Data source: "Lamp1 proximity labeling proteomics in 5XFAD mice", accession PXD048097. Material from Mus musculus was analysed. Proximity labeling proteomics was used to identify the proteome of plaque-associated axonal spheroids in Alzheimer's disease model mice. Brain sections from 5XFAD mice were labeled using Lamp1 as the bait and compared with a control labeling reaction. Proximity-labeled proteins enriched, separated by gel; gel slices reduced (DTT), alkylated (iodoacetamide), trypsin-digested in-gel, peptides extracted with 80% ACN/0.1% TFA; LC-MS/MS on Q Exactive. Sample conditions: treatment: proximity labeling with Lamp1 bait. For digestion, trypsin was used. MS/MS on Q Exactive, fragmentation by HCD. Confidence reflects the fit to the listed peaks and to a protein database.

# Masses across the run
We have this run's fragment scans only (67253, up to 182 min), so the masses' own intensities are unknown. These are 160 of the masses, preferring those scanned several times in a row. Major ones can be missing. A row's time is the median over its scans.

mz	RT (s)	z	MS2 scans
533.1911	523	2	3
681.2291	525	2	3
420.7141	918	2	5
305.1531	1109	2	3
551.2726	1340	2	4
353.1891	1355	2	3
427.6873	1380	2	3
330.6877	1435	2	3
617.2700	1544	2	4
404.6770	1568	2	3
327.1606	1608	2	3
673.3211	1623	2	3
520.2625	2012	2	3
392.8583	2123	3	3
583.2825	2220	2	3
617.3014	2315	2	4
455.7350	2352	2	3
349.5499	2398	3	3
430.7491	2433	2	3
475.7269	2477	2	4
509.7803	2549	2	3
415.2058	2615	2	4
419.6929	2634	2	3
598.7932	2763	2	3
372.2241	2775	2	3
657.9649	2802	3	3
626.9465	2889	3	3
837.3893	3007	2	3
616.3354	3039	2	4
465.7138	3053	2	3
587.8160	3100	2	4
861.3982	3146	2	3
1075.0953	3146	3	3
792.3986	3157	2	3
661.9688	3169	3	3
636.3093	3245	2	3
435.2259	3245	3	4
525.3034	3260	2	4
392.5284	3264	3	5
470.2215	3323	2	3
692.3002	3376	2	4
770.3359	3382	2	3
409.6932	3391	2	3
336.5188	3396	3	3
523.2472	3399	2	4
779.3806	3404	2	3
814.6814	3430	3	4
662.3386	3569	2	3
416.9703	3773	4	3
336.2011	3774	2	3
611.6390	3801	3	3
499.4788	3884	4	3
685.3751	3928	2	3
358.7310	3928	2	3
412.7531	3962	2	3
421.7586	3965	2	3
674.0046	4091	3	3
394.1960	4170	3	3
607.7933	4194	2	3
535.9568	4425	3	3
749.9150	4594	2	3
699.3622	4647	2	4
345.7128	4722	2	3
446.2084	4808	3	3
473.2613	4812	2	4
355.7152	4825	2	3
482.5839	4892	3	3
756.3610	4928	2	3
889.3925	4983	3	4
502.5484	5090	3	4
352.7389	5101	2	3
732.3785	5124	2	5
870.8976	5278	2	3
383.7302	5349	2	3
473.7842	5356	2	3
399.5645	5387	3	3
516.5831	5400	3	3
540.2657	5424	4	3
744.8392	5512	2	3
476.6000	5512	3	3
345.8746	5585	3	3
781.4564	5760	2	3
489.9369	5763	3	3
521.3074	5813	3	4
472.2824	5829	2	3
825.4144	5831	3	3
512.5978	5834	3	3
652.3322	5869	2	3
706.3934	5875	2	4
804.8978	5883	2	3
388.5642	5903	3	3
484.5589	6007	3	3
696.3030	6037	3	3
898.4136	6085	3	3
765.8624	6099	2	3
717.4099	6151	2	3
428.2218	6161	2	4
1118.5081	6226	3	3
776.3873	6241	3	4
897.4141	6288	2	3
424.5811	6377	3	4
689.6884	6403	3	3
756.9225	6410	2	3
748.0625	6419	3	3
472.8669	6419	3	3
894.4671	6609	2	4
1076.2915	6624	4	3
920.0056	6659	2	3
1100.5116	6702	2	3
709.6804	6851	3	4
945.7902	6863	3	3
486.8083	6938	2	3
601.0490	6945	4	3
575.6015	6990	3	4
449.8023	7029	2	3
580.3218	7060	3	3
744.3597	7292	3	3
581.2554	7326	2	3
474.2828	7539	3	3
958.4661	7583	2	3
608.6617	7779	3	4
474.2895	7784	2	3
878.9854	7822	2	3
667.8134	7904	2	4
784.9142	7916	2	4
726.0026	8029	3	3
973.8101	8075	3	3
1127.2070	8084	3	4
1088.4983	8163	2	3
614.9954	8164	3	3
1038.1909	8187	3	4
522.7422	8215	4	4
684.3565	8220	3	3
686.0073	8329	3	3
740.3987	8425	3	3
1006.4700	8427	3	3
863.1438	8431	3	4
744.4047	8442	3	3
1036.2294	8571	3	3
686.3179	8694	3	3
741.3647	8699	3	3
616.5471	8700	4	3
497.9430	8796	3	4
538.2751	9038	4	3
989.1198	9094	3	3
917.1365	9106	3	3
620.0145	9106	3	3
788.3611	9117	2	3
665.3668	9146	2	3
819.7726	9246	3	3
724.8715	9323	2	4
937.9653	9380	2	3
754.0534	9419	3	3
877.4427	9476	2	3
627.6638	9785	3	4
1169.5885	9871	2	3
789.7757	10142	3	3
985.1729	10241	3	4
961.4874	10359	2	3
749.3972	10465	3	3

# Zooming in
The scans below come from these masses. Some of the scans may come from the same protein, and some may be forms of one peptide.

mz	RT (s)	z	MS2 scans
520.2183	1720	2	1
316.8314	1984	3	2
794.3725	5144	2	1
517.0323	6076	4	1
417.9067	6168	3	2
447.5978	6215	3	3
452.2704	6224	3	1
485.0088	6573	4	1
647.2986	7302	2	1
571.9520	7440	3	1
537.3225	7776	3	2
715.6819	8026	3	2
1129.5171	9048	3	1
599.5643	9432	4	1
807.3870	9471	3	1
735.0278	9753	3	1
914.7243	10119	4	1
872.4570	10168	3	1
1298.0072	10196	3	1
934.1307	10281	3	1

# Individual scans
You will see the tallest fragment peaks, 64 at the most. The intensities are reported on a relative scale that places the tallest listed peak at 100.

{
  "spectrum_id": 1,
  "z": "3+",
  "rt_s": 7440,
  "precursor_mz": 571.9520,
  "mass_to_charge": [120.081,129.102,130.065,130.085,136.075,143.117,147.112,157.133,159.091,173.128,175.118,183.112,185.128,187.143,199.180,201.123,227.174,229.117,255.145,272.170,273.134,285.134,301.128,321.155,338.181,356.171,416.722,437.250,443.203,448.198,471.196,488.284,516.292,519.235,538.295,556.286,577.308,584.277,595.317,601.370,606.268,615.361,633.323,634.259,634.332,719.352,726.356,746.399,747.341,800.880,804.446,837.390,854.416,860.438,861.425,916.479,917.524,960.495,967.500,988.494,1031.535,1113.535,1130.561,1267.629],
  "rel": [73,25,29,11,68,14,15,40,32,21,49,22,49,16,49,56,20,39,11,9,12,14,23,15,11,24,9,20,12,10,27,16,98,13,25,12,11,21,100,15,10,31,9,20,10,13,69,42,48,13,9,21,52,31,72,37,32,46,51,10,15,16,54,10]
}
Sequences that fit:
  IDAFHYIQMGTVYR (0.99)
From: 5'-nucleotidase domain-containing protein 3 (Nt5dc3, Q3UHB1)
Matched peaks: immonium F = 120.08 | immonium Y = 136.08 | y1 = 175.12 | a2 = 201.12 | b2 = 229.12 | int(HY-28) = 273.13 | int(FH) = 285.13 | int(HY) = 301.13 | y2-17 = 321.16 | y2 = 338.18 | int(AFH) = 356.17 | y3 = 437.25 | int(FHY) = 448.20 | int(DAFH) = 471.20 | int(AFHY) = 519.24 | y4 = 538.30 | a5 = 556.29 | y5-18 = 577.31 | b5 = 584.28 | y5 = 595.32 | a6 = 719.35 | y6 = 726.36 | b6 = 747.34 | y13^2+ = 800.88 | y7-17 = 837.39 | y7 = 854.42 | a8 = 960.50 | y8 = 967.50 | b8 = 988.49 | y9-17 = 1113.54 | y9 = 1130.56 | y10 = 1267.63

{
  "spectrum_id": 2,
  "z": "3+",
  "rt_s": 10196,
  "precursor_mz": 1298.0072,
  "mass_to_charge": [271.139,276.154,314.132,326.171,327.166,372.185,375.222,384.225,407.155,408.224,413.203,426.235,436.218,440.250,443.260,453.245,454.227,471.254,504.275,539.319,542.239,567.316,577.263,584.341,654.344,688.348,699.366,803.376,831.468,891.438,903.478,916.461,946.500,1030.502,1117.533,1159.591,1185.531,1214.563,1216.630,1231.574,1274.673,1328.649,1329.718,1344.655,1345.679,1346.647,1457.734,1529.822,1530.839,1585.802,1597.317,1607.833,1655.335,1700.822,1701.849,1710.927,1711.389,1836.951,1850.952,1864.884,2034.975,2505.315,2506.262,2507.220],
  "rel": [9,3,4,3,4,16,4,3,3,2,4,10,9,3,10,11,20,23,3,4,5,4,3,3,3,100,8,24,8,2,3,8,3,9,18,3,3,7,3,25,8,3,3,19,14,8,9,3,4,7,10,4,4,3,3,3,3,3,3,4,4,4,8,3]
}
Sequences that fit:
  SLGNVIDPLDVIHGVSLQ[Deamidated]GLYDQLLNSNLDPSEVEK (0.45)
  SLGNVIDPLDVIHGVSLQGLYDQ[Deamidated]LLNSNLDPSEVEK (0.10)
The peaks do not settle the modification site.
From: Valine--tRNA ligase (Vars1, Q9Z1Q9), if the peptide is right
Matched peaks under the best match: int(GNV) = 271.14 | y2 = 276.15 | int(PSE) = 314.13 | int(IDP) = 326.17 | b4 = 372.19 | y3 = 375.22 | int(LGNV) = 384.23 | int(YDQ) = 407.16 | int(LDPS) = 413.20 | a5 = 443.26 | b5-18 = 453.25 | b5-17 = 454.23 | b5 = 471.25 | b6-17 = 567.32 | b6 = 584.34 | y6 = 688.35 | b7 = 699.37 | y7 = 803.38 | y8 = 916.46 | y9 = 1030.50 | y10 = 1117.53 | y11-17 = 1214.56 | y11 = 1231.57 | b24^2+ = 1274.67 | y24^2+ = 1328.65 | y12 = 1344.66 | y13 = 1457.73 | b15 = 1529.82 | y14 = 1585.80 | y29^2+ = 1597.32 | y15 = 1700.82 | y31^2+ = 1711.39

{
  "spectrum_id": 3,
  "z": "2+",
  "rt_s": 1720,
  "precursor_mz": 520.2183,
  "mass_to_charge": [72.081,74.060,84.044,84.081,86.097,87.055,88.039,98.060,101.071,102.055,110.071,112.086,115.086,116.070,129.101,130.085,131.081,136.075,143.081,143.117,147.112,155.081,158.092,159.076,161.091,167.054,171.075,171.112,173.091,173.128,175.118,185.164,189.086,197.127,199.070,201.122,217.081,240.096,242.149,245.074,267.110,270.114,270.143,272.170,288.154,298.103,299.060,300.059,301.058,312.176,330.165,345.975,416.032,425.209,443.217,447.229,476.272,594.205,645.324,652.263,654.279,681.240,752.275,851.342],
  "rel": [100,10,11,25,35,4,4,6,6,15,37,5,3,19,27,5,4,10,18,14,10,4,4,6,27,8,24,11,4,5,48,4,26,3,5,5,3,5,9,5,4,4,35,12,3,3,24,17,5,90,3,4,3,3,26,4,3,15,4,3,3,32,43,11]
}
Sequences that fit:
  STVASC[Trioxidation]MHR (0.90)
From: Calcium/calmodulin-dependent protein kinase type II subunit alpha (Camk2a, P11798)
Matched peaks: immonium V = 72.08 | immonium T = 74.06 | immonium H = 110.07 | immonium R-17 = 112.09 | int(AS-28) = 131.08 | int(VA-28) = 143.12 | y1-17 = 158.09 | int(AS) = 159.08 | a2 = 161.09 | b2-18 = 171.08 | int(VA) = 171.11 | int(TV-28) = 173.13 | y1 = 175.12 | b2 = 189.09 | int(TV) = 201.12 | b3-18 = 270.14 | b3 = 288.15 | y2 = 312.18 | y3-18 = 425.21 | y3 = 443.22 | y4 = 594.21 | y5 = 681.24 | y6 = 752.28 | y7 = 851.34

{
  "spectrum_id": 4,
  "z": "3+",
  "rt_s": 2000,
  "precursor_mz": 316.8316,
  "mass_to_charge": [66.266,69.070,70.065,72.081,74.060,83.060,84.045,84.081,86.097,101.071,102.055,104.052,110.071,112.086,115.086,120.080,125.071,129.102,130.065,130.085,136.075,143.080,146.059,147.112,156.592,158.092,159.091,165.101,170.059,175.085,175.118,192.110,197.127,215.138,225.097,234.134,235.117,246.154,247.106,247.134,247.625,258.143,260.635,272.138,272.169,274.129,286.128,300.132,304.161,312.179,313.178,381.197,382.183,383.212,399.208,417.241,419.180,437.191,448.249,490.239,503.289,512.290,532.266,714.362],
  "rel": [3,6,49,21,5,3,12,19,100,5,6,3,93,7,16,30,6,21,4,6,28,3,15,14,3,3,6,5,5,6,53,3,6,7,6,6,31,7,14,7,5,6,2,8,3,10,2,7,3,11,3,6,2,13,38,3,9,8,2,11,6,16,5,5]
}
Sequences that fit:
  HPW[Oxidation]ISHR (0.90)
From: Calcium/calmodulin-dependent protein kinase type II subunit alpha (Camk2a, P11798)
Matched peaks: immonium P = 70.07 | immonium L/I = 86.10 | immonium H = 110.07 | immonium R-17 = 112.09 | y2^2+ = 156.59 | y1-17 = 158.09 | immonium W = 159.09 | y1 = 175.12 | int(SH) = 225.10 | b2 = 235.12 | int(PW[Oxidation]-28) = 272.14 | int(PW[Oxidation]) = 300.13 | y2 = 312.18 | y3-18 = 381.20 | y3-17 = 382.18 | y3 = 399.21 | b3-18 = 419.18 | b3 = 437.19 | y4 = 512.29 | b4-18 = 532.27 | y5 = 714.36

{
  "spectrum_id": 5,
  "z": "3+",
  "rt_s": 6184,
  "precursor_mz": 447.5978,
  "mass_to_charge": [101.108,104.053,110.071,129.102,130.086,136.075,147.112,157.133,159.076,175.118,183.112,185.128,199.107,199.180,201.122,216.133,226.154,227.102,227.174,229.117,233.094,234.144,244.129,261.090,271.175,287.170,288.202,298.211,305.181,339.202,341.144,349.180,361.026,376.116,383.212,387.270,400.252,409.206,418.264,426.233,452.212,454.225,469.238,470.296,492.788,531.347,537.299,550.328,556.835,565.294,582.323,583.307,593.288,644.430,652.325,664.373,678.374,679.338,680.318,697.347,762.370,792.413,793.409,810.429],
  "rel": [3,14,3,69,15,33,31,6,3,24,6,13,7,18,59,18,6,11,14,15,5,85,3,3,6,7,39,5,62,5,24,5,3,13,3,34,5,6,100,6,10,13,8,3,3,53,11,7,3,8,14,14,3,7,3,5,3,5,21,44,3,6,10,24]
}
Sequences that fit:
  DLKPENLLLASK (0.99)
From: Calcium/calmodulin-dependent protein kinase type II subunit alpha (Camk2a, P11798) (or a close relative)
Matched peaks: immonium K = 101.11 | y1-18 = 129.10 | y1-17 = 130.09 | y1 = 147.11 | int(LA-28) = 157.13 | int(AS) = 159.08 | int(LA) = 185.13 | int(PE-28) = 199.11 | int(LL-28) = 199.18 | a2 = 201.12 | y2-18 = 216.13 | int(KP) = 226.15 | int(PE) = 227.10 | int(LL) = 227.17 | b2 = 229.12 | y2 = 234.14 | y3-18 = 287.17 | int(LLA) = 298.21 | y3 = 305.18 | b3-18 = 339.20 | int(PEN) = 341.14 | b6^2+ = 349.18 | y4-18 = 400.25 | y4 = 418.26 | int(PENL) = 454.23 | int(KPEN) = 469.24 | y9^2+ = 492.79 | y5 = 531.35 | y10^2+ = 556.84 | b5-18 = 565.29 | b5 = 583.31 | y6 = 644.43 | b6-18 = 679.34 | b6-17 = 680.32 | b6 = 697.35 | b7-17 = 793.41 | b7 = 810.43
Looks chimeric with: MEDALDNYVIR/3 at m/z 446.88, with y1 = 175.12 | b2 = 261.09 | y2 = 288.20 | b3 = 376.12 | y3 = 387.27 | y4 = 550.33 | y5 = 664.37

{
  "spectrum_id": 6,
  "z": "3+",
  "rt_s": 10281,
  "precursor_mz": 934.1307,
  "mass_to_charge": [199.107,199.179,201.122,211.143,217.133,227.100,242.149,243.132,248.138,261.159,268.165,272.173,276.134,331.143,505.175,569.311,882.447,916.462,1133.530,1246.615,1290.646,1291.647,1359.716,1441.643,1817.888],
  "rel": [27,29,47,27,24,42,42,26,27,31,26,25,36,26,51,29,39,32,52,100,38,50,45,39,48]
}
Sequences that fit:
  QFMDIFSLPEMTLLSC[Carbamidomethyl]VNEHFLK via the M+1 peak (0.60)
From: 5'-nucleotidase domain-containing protein 3 (Nt5dc3, Q3UHB1), if the peptide is right
Matched peaks: a2 = 248.14 | b2 = 276.13 | b4-17 = 505.18 | y9 = 1133.53 | y10 = 1246.62 | y11 = 1359.72 | y15 = 1817.89

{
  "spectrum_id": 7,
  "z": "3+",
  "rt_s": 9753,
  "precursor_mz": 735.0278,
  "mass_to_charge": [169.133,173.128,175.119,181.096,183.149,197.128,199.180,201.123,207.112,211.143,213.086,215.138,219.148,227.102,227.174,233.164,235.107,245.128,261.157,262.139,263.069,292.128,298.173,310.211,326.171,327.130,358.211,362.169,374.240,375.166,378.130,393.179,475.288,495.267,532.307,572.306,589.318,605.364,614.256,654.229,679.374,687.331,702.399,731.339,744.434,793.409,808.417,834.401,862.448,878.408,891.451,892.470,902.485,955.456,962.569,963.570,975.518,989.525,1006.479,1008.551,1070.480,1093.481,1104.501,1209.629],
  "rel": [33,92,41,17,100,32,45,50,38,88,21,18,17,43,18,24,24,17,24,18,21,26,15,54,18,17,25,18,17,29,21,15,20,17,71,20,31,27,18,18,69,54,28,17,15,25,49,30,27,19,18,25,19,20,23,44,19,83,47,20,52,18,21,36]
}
Sequences that fit:
  SLPIVFDDFVDM[Oxidation]EFGTGAVK (0.90)
From: Valine--tRNA ligase (Vars1, Q9Z1Q9)
Matched peaks: a2 = 173.13 | b2 = 201.12 | b3 = 298.17 | int(PIV) = 310.21 | int(VFD) = 362.17 | y4 = 374.24 | int(FDD) = 378.13 | y5 = 475.29 | y6 = 532.31 | int(PIVFD) = 572.31 | y7 = 679.37 | int(PIVFDD) = 687.33 | y8 = 808.42 | y9-64 = 891.45 | y9 = 955.46 | y10-64 = 1006.48 | y10 = 1070.48

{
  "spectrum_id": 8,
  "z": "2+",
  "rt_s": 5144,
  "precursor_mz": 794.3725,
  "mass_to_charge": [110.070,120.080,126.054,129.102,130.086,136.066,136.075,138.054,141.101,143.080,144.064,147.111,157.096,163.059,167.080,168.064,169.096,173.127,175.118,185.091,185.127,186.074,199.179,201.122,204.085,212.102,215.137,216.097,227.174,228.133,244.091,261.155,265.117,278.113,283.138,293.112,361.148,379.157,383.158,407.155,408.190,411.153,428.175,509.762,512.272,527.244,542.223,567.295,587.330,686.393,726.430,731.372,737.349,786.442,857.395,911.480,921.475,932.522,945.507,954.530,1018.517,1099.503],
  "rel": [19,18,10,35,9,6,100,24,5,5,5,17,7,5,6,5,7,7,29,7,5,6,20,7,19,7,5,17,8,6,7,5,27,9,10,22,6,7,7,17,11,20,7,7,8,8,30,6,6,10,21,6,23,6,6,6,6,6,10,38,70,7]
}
Sequences that fit:
  YEGGYPALTEVM[Oxidation]NK (0.99)
From: Protein NipSnap homolog 2 (Nipsnap2, O55126)
Matched peaks: y1-18 = 129.10 | y1-17 = 130.09 | immonium Y = 136.08 | y1 = 147.11 | int(EGG) = 244.09 | y2 = 261.16 | a2 = 265.12 | int(GGY) = 278.11 | b2 = 293.11 | a4 = 379.16 | b4 = 407.16 | y3 = 408.19 | y9^2+ = 509.76 | int(PALTE) = 512.27 | y6 = 737.35 | y8 = 921.48 | y9 = 1018.52

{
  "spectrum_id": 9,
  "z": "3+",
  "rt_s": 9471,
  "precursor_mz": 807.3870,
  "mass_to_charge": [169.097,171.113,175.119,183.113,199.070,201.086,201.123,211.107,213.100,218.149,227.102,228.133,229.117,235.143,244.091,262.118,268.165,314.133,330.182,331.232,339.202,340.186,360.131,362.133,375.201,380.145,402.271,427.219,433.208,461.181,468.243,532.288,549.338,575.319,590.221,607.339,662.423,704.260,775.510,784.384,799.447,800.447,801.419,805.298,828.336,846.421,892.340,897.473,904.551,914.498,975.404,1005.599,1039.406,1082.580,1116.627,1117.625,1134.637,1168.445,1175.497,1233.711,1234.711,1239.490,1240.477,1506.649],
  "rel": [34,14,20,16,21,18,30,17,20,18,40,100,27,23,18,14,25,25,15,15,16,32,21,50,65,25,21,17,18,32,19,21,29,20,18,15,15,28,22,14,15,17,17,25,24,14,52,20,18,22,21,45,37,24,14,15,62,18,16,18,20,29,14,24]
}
Sequences that fit:
  LNFLSPELPAVAEFSTNETM[Oxidation]GH (0.99)
From: Trifunctional enzyme subunit beta, mitochondrial (Hadhb, Q99JY0)
Matched peaks: b2-17 = 211.11 | y2 = 213.10 | b2 = 228.13 | int(PAV) = 268.17 | int(SPE) = 314.13 | int(PAVA) = 339.20 | int(PEL) = 340.19 | y3 = 360.13 | b3 = 375.20 | int(LSPE) = 427.22 | y4 = 461.18 | int(PAVAE) = 468.24 | b5 = 575.32 | y5 = 590.22 | int(PELPAV) = 607.34 | y6 = 704.26 | b7-17 = 784.38 | b7 = 801.42 | y8 = 892.34 | b8-17 = 897.47 | b8 = 914.50 | y9 = 1039.41 | b10 = 1082.58 | y10 = 1168.45 | y11-64 = 1175.50 | y11 = 1239.49 | y14 = 1506.65

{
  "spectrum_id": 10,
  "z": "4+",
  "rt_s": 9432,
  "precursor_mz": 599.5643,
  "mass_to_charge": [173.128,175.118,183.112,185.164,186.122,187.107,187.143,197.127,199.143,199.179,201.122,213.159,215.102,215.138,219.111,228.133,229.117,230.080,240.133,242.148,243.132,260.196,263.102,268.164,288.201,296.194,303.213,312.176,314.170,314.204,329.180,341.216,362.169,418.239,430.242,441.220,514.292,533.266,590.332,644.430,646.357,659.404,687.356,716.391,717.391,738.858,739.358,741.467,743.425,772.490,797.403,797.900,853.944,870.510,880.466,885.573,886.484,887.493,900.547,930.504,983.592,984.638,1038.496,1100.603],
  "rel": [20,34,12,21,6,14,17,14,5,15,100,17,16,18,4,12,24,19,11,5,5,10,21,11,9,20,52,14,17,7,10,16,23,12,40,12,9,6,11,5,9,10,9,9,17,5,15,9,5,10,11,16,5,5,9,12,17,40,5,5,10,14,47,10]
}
Sequences that fit:
  DLFDVVIVQAEKPNFFN[Deamidated]DKR (0.85)
From: 5'-nucleotidase domain-containing protein 3 (Nt5dc3, Q3UHB1)
Matched peaks: y1 = 175.12 | a2 = 201.12 | b2 = 229.12 | y2 = 303.21 | int(DVV) = 314.17 | int(AEK) = 329.18 | int(IVQ) = 341.22 | int(FDV) = 362.17 | y3 = 418.24 | y4 = 533.27 | y12-18^2+ = 738.86 | y12-17^2+ = 739.36 | y13^2+ = 797.40 | y13^2+ M+1 = 797.90 | y14^2+ = 853.94 | y8 = 1038.50 | b10 = 1100.60

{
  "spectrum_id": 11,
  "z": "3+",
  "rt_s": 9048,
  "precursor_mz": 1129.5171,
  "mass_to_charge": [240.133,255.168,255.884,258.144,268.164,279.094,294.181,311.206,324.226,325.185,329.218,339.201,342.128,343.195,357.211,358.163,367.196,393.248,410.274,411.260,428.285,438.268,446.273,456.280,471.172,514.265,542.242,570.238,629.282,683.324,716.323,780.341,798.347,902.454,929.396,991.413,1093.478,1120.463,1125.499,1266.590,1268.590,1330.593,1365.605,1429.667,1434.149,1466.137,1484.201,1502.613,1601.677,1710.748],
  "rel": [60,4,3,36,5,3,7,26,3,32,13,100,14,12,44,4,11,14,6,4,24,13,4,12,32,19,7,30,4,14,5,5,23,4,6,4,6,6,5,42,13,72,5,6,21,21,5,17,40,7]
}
Sequences that fit:
  GLSVVPDEEVIDMYEGSHVPLEQM[Oxidation]SDFYGK (0.90)
From: 5'-nucleotidase domain-containing protein 3 (Nt5dc3, Q3UHB1)
Matched peaks: b3-18 = 240.13 | b3 = 258.14 | a4 = 329.22 | b4-18 = 339.20 | int(PDE) = 342.13 | b4 = 357.21 | y3 = 367.20 | a5 = 428.29 | b5-18 = 438.27 | b5 = 456.28 | int(PDEE) = 471.17 | y4 = 514.27 | int(PDEEV) = 570.24 | y5 = 629.28 | int(PDEEVI) = 683.32 | y6 = 716.32 | y8 = 991.41 | y9 = 1120.46 | y11-64 = 1266.59 | y11 = 1330.59 | y12 = 1429.67 | y25^2+ = 1466.14

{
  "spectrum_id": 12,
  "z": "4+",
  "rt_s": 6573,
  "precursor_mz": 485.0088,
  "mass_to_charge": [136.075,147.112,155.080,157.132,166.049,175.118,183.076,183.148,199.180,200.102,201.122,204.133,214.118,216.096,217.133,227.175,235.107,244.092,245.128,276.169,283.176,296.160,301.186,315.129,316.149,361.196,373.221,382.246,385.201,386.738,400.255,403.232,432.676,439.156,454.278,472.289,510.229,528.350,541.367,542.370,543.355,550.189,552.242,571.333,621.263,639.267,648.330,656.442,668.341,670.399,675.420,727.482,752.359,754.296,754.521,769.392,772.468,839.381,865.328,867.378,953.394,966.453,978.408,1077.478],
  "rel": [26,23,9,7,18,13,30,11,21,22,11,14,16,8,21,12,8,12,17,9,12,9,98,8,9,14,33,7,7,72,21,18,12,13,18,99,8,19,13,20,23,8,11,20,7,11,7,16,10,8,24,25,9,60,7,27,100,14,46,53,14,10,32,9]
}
Sequences that fit:
  AQDEGHLSDIVPFKVPGK (0.99)
From: Trifunctional enzyme subunit beta, mitochondrial (Hadhb, Q99JY0)
Matched peaks: y1 = 147.11 | b2-17 = 183.08 | b2 = 200.10 | y2 = 204.13 | y3-18 = 283.18 | y3 = 301.19 | b3 = 315.13 | int(LSD) = 316.15 | int(PFK) = 373.22 | y4-18 = 382.25 | y7^2+ = 386.74 | y4 = 400.26 | int(DEGH) = 439.16 | int(VPFK) = 472.29 | y5 = 528.35 | y6 = 675.42 | y7 = 772.47 | b9 = 953.39

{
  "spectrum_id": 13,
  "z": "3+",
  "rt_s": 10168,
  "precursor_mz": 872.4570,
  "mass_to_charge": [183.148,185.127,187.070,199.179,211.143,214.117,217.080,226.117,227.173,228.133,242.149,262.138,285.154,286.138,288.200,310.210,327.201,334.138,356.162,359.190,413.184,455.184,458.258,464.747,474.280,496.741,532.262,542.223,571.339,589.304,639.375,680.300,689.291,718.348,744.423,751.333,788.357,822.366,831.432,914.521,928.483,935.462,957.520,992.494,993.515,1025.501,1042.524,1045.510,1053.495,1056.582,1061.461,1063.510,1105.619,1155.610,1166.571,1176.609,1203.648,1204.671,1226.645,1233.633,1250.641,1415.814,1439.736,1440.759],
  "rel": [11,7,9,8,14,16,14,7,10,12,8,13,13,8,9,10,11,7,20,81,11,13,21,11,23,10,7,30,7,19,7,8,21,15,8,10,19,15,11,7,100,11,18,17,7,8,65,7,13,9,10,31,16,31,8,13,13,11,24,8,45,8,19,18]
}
Sequences that fit:
  GPGQDPQAALGALGK[Formyl]ALNPLEDWLR (0.90)
From: Valine--tRNA ligase (Vars1, Q9Z1Q9)
Matched peaks: int(PL-28) = 183.15 | int(AL) = 185.13 | int(PL) = 211.14 | int(GK[Formyl]) = 214.12 | int(PQ) = 226.12 | int(K[Formyl]A) = 228.13 | int(ALG) = 242.15 | int(GK[Formyl]A) = 285.15 | y2 = 288.20 | int(LGK[Formyl]) = 327.20 | b5 = 455.18 | y7^2+ = 464.75 | y3 = 474.28 | y4 = 589.30 | b7 = 680.30 | y5 = 718.35 | b8 = 751.33 | b9 = 822.37 | y6 = 831.43 | y7 = 928.48 | b10 = 935.46 | y8-17 = 1025.50 | y8 = 1042.52 | b12-18 = 1045.51 | b12 = 1063.51 | y9 = 1155.61 | b13 = 1176.61 | y10 = 1226.65 | b14 = 1233.63 | y12 = 1439.74

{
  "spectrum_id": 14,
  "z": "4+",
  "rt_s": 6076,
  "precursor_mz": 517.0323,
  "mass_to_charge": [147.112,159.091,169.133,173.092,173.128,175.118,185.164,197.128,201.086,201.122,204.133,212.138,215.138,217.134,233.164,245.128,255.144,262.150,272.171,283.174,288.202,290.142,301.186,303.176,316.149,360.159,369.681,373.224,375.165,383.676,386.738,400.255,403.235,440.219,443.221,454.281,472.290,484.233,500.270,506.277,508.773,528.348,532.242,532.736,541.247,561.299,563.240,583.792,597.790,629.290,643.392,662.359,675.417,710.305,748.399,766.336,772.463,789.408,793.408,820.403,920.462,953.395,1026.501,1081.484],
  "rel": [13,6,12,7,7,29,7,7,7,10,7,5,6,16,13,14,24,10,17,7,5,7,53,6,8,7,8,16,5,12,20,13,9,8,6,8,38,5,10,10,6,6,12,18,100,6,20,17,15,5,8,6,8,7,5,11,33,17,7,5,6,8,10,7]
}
Relative to scan 12, the neutral mass is about 128.09 Da heavier. Recurring here: that scan's y1, y2, y3, y4, y5, y6, y7 and y7^2+. Moved by the same mass: that scan's b3 to 443.22 (b4 here), b9 to 1081.48 (b10 here).
Sequences that fit:
  KAQDEGHLSDIVPFKVPGK (0.99)
From: Trifunctional enzyme subunit beta, mitochondrial (Hadhb, Q99JY0)
Matched peaks: y1 = 147.11 | int(VP-28) = 169.13 | int(LS-28) = 173.13 | int(VP) = 197.13 | int(LS) = 201.12 | y2 = 204.13 | int(PF-28) = 217.13 | int(PF) = 245.13 | y3-18 = 283.17 | y3 = 301.19 | int(LSD) = 316.15 | int(PFK) = 373.22 | b7-17^2+ = 375.17 | b7^2+ = 383.68 | y7^2+ = 386.74 | y4 = 400.26 | b8^2+ = 440.22 | b4 = 443.22 | int(VPFK) = 472.29 | y5 = 528.35 | b10-18^2+ = 532.24 | b10-17^2+ = 532.74 | b10^2+ = 541.25 | b11^2+ = 597.79 | b6 = 629.29 | y6 = 675.42 | b7 = 766.34 | y7 = 772.46 | b10 = 1081.48

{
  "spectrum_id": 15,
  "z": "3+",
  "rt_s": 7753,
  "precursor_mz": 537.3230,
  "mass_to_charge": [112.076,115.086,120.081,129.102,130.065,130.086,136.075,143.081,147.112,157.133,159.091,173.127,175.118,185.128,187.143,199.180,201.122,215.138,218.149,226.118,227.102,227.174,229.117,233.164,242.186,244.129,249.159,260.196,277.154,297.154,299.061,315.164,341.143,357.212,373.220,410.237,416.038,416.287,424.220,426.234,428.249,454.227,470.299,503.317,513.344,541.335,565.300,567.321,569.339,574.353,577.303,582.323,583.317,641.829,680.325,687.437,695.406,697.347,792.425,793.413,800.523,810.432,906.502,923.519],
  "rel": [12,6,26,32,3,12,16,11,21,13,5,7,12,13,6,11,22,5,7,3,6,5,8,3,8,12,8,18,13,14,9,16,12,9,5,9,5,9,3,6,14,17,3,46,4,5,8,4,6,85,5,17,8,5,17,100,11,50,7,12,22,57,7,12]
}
Compared with scan 5, the neutral mass is about 269.18 Da heavier. Shared peaks include scan 5's b2, b6, b7 and y1. Moved by the same mass: that scan's y2 to 503.32 (y4 here), y3 to 574.35 (y5 here), y4 to 687.44 (y6 here), y5 to 800.52 (y7 here).
Sequences that fit:
  DLKPENLLLASK[Formyl]LK (0.90)
From: Calcium/calmodulin-dependent protein kinase type II subunit alpha (Camk2a, P11798)
Matched peaks: y1-18 = 129.10 | y1-17 = 130.09 | y1 = 147.11 | int(LA-28) = 157.13 | int(LA) = 185.13 | int(LL-28) = 199.18 | a2 = 201.12 | int(SK[Formyl]-18) = 226.12 | int(PE) = 227.10 | int(LL) = 227.17 | b2 = 229.12 | y2-18 = 242.19 | int(SK[Formyl]) = 244.13 | y2 = 260.20 | int(ASK[Formyl]-18) = 297.15 | int(ASK[Formyl]) = 315.16 | int(PEN) = 341.14 | b3 = 357.21 | y3 = 416.29 | int(LASK[Formyl]) = 428.25 | int(PENL) = 454.23 | y4 = 503.32 | b5-18 = 565.30 | y5 = 574.35 | b6-17 = 680.33 | y6 = 687.44 | b6 = 697.35 | b7-18 = 792.43 | b7-17 = 793.41 | y7 = 800.52 | b7 = 810.43 | b8 = 923.52

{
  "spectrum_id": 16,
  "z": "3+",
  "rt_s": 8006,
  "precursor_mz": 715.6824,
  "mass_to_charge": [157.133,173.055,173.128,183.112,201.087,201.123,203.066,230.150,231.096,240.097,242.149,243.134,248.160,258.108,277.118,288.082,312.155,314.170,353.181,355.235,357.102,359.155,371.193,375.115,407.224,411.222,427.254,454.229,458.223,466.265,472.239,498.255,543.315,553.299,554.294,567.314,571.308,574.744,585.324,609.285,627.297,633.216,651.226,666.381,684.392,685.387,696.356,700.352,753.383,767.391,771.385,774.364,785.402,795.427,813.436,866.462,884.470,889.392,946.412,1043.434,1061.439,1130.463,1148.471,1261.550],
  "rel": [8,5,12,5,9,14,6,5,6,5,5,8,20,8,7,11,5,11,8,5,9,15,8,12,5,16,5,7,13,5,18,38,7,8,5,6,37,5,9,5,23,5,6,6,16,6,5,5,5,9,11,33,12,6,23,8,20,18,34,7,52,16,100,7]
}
Sequences that fit:
  VTEQLIEAISN[Deamidated]GDFESYTK (0.99)
From: Calcium/calmodulin-dependent protein kinase type II subunit alpha (Camk2a, P11798)
Matched peaks: int(N[Deamidated]G) = 173.06 | a2 = 173.13 | b2-18 = 183.11 | int(EA) = 201.09 | b2 = 201.12 | int(SN[Deamidated]) = 203.07 | y2-18 = 230.15 | int(TE) = 231.10 | int(EQ-18) = 240.10 | int(QL) = 242.15 | int(IE) = 243.13 | y2 = 248.16 | int(EQ) = 258.11 | int(FE) = 277.12 | int(N[Deamidated]GD) = 288.08 | b3-18 = 312.16 | int(IEA) = 314.17 | int(EQL-18) = 353.18 | int(QLI) = 355.24 | int(TEQ) = 359.16 | int(EQL) = 371.19 | int(SN[Deamidated]GD) = 375.12 | y3 = 411.22 | int(LIEA) = 427.25 | b4 = 458.22 | int(TEQL) = 472.24 | y4 = 498.26 | a5 = 543.32 | b5-18 = 553.30 | b5 = 571.31 | y10^2+ = 574.74 | y5-18 = 609.29 | y5 = 627.30 | b6-18 = 666.38 | b6 = 684.39 | y6 = 774.36 | b7-18 = 795.43 | b7 = 813.44 | b8-18 = 866.46 | b8 = 884.47 | y7 = 889.39 | y8 = 946.41 | y9-18 = 1043.43 | y9 = 1061.44 | y10-18 = 1130.46 | y10 = 1148.47 | y11 = 1261.55

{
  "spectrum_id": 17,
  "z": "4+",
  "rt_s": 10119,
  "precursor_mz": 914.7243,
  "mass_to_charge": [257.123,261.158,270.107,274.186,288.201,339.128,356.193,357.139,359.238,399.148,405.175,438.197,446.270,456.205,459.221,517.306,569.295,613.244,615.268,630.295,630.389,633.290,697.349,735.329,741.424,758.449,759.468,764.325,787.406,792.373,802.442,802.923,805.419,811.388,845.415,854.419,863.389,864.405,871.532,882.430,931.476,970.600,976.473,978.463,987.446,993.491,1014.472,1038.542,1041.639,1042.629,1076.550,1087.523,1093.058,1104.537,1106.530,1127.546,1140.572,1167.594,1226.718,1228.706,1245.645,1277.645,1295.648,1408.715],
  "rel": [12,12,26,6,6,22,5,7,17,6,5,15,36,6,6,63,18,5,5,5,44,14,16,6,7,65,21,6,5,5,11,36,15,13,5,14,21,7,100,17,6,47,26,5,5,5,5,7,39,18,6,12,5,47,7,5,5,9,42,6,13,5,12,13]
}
Sequences that fit:
  MLVDFEQLQPGDSVIQNASNSGVGQAVIQIASALR (0.90)
From: Enoyl-[acyl-carrier-protein] reductase, mitochondrial (Mecr, Q9DCS3)
Matched peaks: int(GQA) = 257.12 | int(PGD) = 270.11 | y2 = 288.20 | int(IQN) = 356.19 | int(PGDS) = 357.14 | y3 = 359.24 | int(FEQ) = 405.18 | y4 = 446.27 | int(PGDSV) = 456.21 | b4 = 459.22 | y5 = 517.31 | y6 = 630.39 | b6 = 735.33 | y7-17 = 741.42 | y7 = 758.45 | b7 = 863.39 | y8 = 871.53 | y9 = 970.60 | b8 = 976.47 | y10 = 1041.64 | b9 = 1104.54 | y12 = 1226.72

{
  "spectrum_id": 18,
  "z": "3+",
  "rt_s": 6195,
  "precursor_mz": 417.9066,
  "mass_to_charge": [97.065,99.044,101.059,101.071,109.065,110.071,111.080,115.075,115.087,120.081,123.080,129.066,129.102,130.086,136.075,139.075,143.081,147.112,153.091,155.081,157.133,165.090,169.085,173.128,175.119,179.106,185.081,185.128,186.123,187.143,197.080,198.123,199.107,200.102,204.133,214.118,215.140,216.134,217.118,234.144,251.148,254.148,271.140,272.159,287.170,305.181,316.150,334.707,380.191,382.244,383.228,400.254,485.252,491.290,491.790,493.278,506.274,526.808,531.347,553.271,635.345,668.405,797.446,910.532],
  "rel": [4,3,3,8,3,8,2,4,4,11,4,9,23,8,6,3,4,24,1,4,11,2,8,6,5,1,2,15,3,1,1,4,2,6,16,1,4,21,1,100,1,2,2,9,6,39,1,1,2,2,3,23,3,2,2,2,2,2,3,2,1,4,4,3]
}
Sequences that fit:
  AGAAALEHLLASK (0.99)
From: Centrosomal protein of 131 kDa (Cep131, Q62036)
Matched peaks: a2 = 101.07 | y2-17^2+ = 109.07 | immonium H = 110.07 | int(AA-28) = 115.09 | b2 = 129.07 | y1-18 = 129.10 | y1-17 = 130.09 | int(AA) = 143.08 | y1 = 147.11 | int(AL-28) = 157.13 | int(AL) = 185.13 | b3 = 200.10 | int(AAA) = 214.12 | y2-18 = 216.13 | y2-17 = 217.12 | y2 = 234.14 | int(HL) = 251.15 | int(LAS-18) = 254.15 | b4 = 271.14 | int(LAS) = 272.16 | y3-18 = 287.17 | y3 = 305.18 | y6^2+ = 334.71 | int(LEH) = 380.19 | y4-18 = 400.25 | y9^2+ = 491.29 | y9^2+ M+1 = 491.79 | int(LEHL) = 493.28 | y10^2+ = 526.81 | y5 = 531.35 | y6 = 668.41 | y7 = 797.45 | y8 = 910.53

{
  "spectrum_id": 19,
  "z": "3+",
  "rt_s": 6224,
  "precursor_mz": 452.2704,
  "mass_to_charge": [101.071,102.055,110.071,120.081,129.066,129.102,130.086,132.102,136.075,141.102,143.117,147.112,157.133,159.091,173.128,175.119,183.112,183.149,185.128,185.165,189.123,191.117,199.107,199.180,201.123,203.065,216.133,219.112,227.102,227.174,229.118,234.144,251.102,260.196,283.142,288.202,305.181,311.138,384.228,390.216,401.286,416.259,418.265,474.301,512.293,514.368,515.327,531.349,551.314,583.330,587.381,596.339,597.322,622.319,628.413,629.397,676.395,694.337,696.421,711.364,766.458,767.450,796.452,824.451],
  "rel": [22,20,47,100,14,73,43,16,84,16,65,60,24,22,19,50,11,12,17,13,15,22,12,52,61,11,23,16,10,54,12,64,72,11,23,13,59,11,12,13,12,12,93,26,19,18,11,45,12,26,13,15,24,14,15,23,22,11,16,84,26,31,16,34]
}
Against scan 5, this peptide measures about 14.02 Da heavier. Shared peaks include that scan's b2, y1, y2, y3, y4 and y5. Moved by the same mass: that scan's b5 to 597.32, b6 to 711.36, b7 to 824.45.
Sequences that fit:
  DLK[Methyl]PENLLLASK (0.70)
  DLKPE[Methyl]NLLLASK (0.15)
The peaks do not settle the modification site.
From: Calcium/calmodulin-dependent protein kinase type II subunit alpha (Camk2a, P11798) (or a close relative)
Matched peaks under the best match: immonium E = 102.06 | y1-18 = 129.10 | y1-17 = 130.09 | y1 = 147.11 | a2 = 201.12 | y2-18 = 216.13 | b2 = 229.12 | y2 = 234.14 | y3 = 305.18 | y4 = 418.27 | y5 = 531.35 | b5 = 597.32 | b6-17 = 694.34 | b6 = 711.36 | a7 = 796.45 | b7 = 824.45

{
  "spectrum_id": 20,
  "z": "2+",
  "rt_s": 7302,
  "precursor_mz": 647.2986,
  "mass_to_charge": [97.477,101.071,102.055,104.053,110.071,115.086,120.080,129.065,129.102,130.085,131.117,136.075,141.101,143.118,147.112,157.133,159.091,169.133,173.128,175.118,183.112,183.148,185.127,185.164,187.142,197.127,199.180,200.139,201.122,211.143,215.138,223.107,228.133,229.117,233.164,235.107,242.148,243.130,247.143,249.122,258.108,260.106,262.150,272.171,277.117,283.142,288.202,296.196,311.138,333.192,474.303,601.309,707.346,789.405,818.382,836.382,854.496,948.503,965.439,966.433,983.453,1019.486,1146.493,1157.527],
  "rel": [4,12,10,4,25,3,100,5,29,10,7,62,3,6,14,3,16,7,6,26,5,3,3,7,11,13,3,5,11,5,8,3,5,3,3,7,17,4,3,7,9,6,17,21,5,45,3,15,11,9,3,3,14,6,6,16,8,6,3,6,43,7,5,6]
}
Sequences that fit:
  FYFENLW[Dioxidation]SR (0.85)
From: Calcium/calmodulin-dependent protein kinase type II subunit alpha (Camk2a, P11798)
Matched peaks: immonium E = 102.06 | immonium F = 120.08 | immonium Y = 136.08 | immonium W = 159.09 | y1 = 175.12 | int(NL-28) = 200.14 | int(NL) = 228.13 | int(FE-28) = 249.12 | y2 = 262.15 | int(FE) = 277.12 | a2 = 283.14 | b2 = 311.14 | y5 = 707.35 | y6-18 = 818.38 | y6 = 836.38 | y7-18 = 965.44 | y7-17 = 966.43 | y7 = 983.45

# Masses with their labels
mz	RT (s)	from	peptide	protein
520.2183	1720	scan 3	STVASC[Trioxidation]MHR	Camk2a
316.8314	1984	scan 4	HPW[Oxidation]ISHR	Camk2a
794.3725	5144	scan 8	YEGGYPALTEVM[Oxidation]NK	Nipsnap2
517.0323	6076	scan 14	KAQDEGHLSDIVPFKVPGK	Hadhb
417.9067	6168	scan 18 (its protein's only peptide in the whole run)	AGAAALEHLLASK	Cep131 (rests on one peptide)
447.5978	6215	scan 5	DLKPENLLLASK	Camk2a (or a close relative)
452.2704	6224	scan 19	DLK[Methyl]PENLLLASK (site uncertain)	Camk2a (or a close relative)
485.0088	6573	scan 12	AQDEGHLSDIVPFKVPGK	Hadhb
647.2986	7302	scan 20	FYFENLW[Dioxidation]SR	Camk2a
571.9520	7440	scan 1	IDAFHYIQMGTVYR	Nt5dc3
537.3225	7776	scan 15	DLKPENLLLASK[Formyl]LK	Camk2a
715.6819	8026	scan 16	VTEQLIEAISN[Deamidated]GDFESYTK	Camk2a
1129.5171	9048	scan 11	GLSVVPDEEVIDMYEGSHVPLEQM[Oxidation]SDFYGK	Nt5dc3
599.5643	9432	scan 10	DLFDVVIVQAEKPNFFN[Deamidated]DKR	Nt5dc3
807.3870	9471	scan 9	LNFLSPELPAVAEFSTNETM[Oxidation]GH	Hadhb
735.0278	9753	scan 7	SLPIVFDDFVDM[Oxidation]EFGTGAVK	Vars1
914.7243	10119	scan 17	MLVDFEQLQPGDSVIQNASNSGVGQAVIQIASALR	Mecr
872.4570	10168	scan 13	GPGQDPQAALGALGK[Formyl]ALNPLEDWLR	Vars1
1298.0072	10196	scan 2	SLGNVIDPLDVIHGVSLQ[Deamidated]GLYDQLLNSNLDPSEVEK (only a guess)	Vars1, if the peptide is right
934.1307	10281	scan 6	QFMDIFSLPEMTLLSC[Carbamidomethyl]VNEHFLK via the M+1 peak (uncertain)	Nt5dc3, if the peptide is right

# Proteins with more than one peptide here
- Scans 1, 10 and 11: 3 peptides of 5'-nucleotidase domain-containing protein 3 (Nt5dc3, Q3UHB1). These scans cover residues 160-203 and 318-337 of its 546 residues. Scan 6 may belong here too.
- Scans 3, 4, 5, 15, 16, 19 and 20: 6 peptides of Calcium/calmodulin-dependent protein kinase type II subunit alpha (Camk2a, P11798). These scans cover residues 135-148, 268-283, 353-371 and 397-405 of its 478 residues. 1 of the peptides could also come from a close relative.
- Scans 7 and 13: 2 peptides of Valine--tRNA ligase (Vars1, Q9Z1Q9). These scans cover residues 123-147 and 571-590 of its 1263 residues. Scan 2 may belong here too.
- Scans 9, 12 and 14: 3 peptides of Trifunctional enzyme subunit beta, mitochondrial (Hadhb, Q99JY0). These scans cover residues 205-226 and 255-273 of its 475 residues.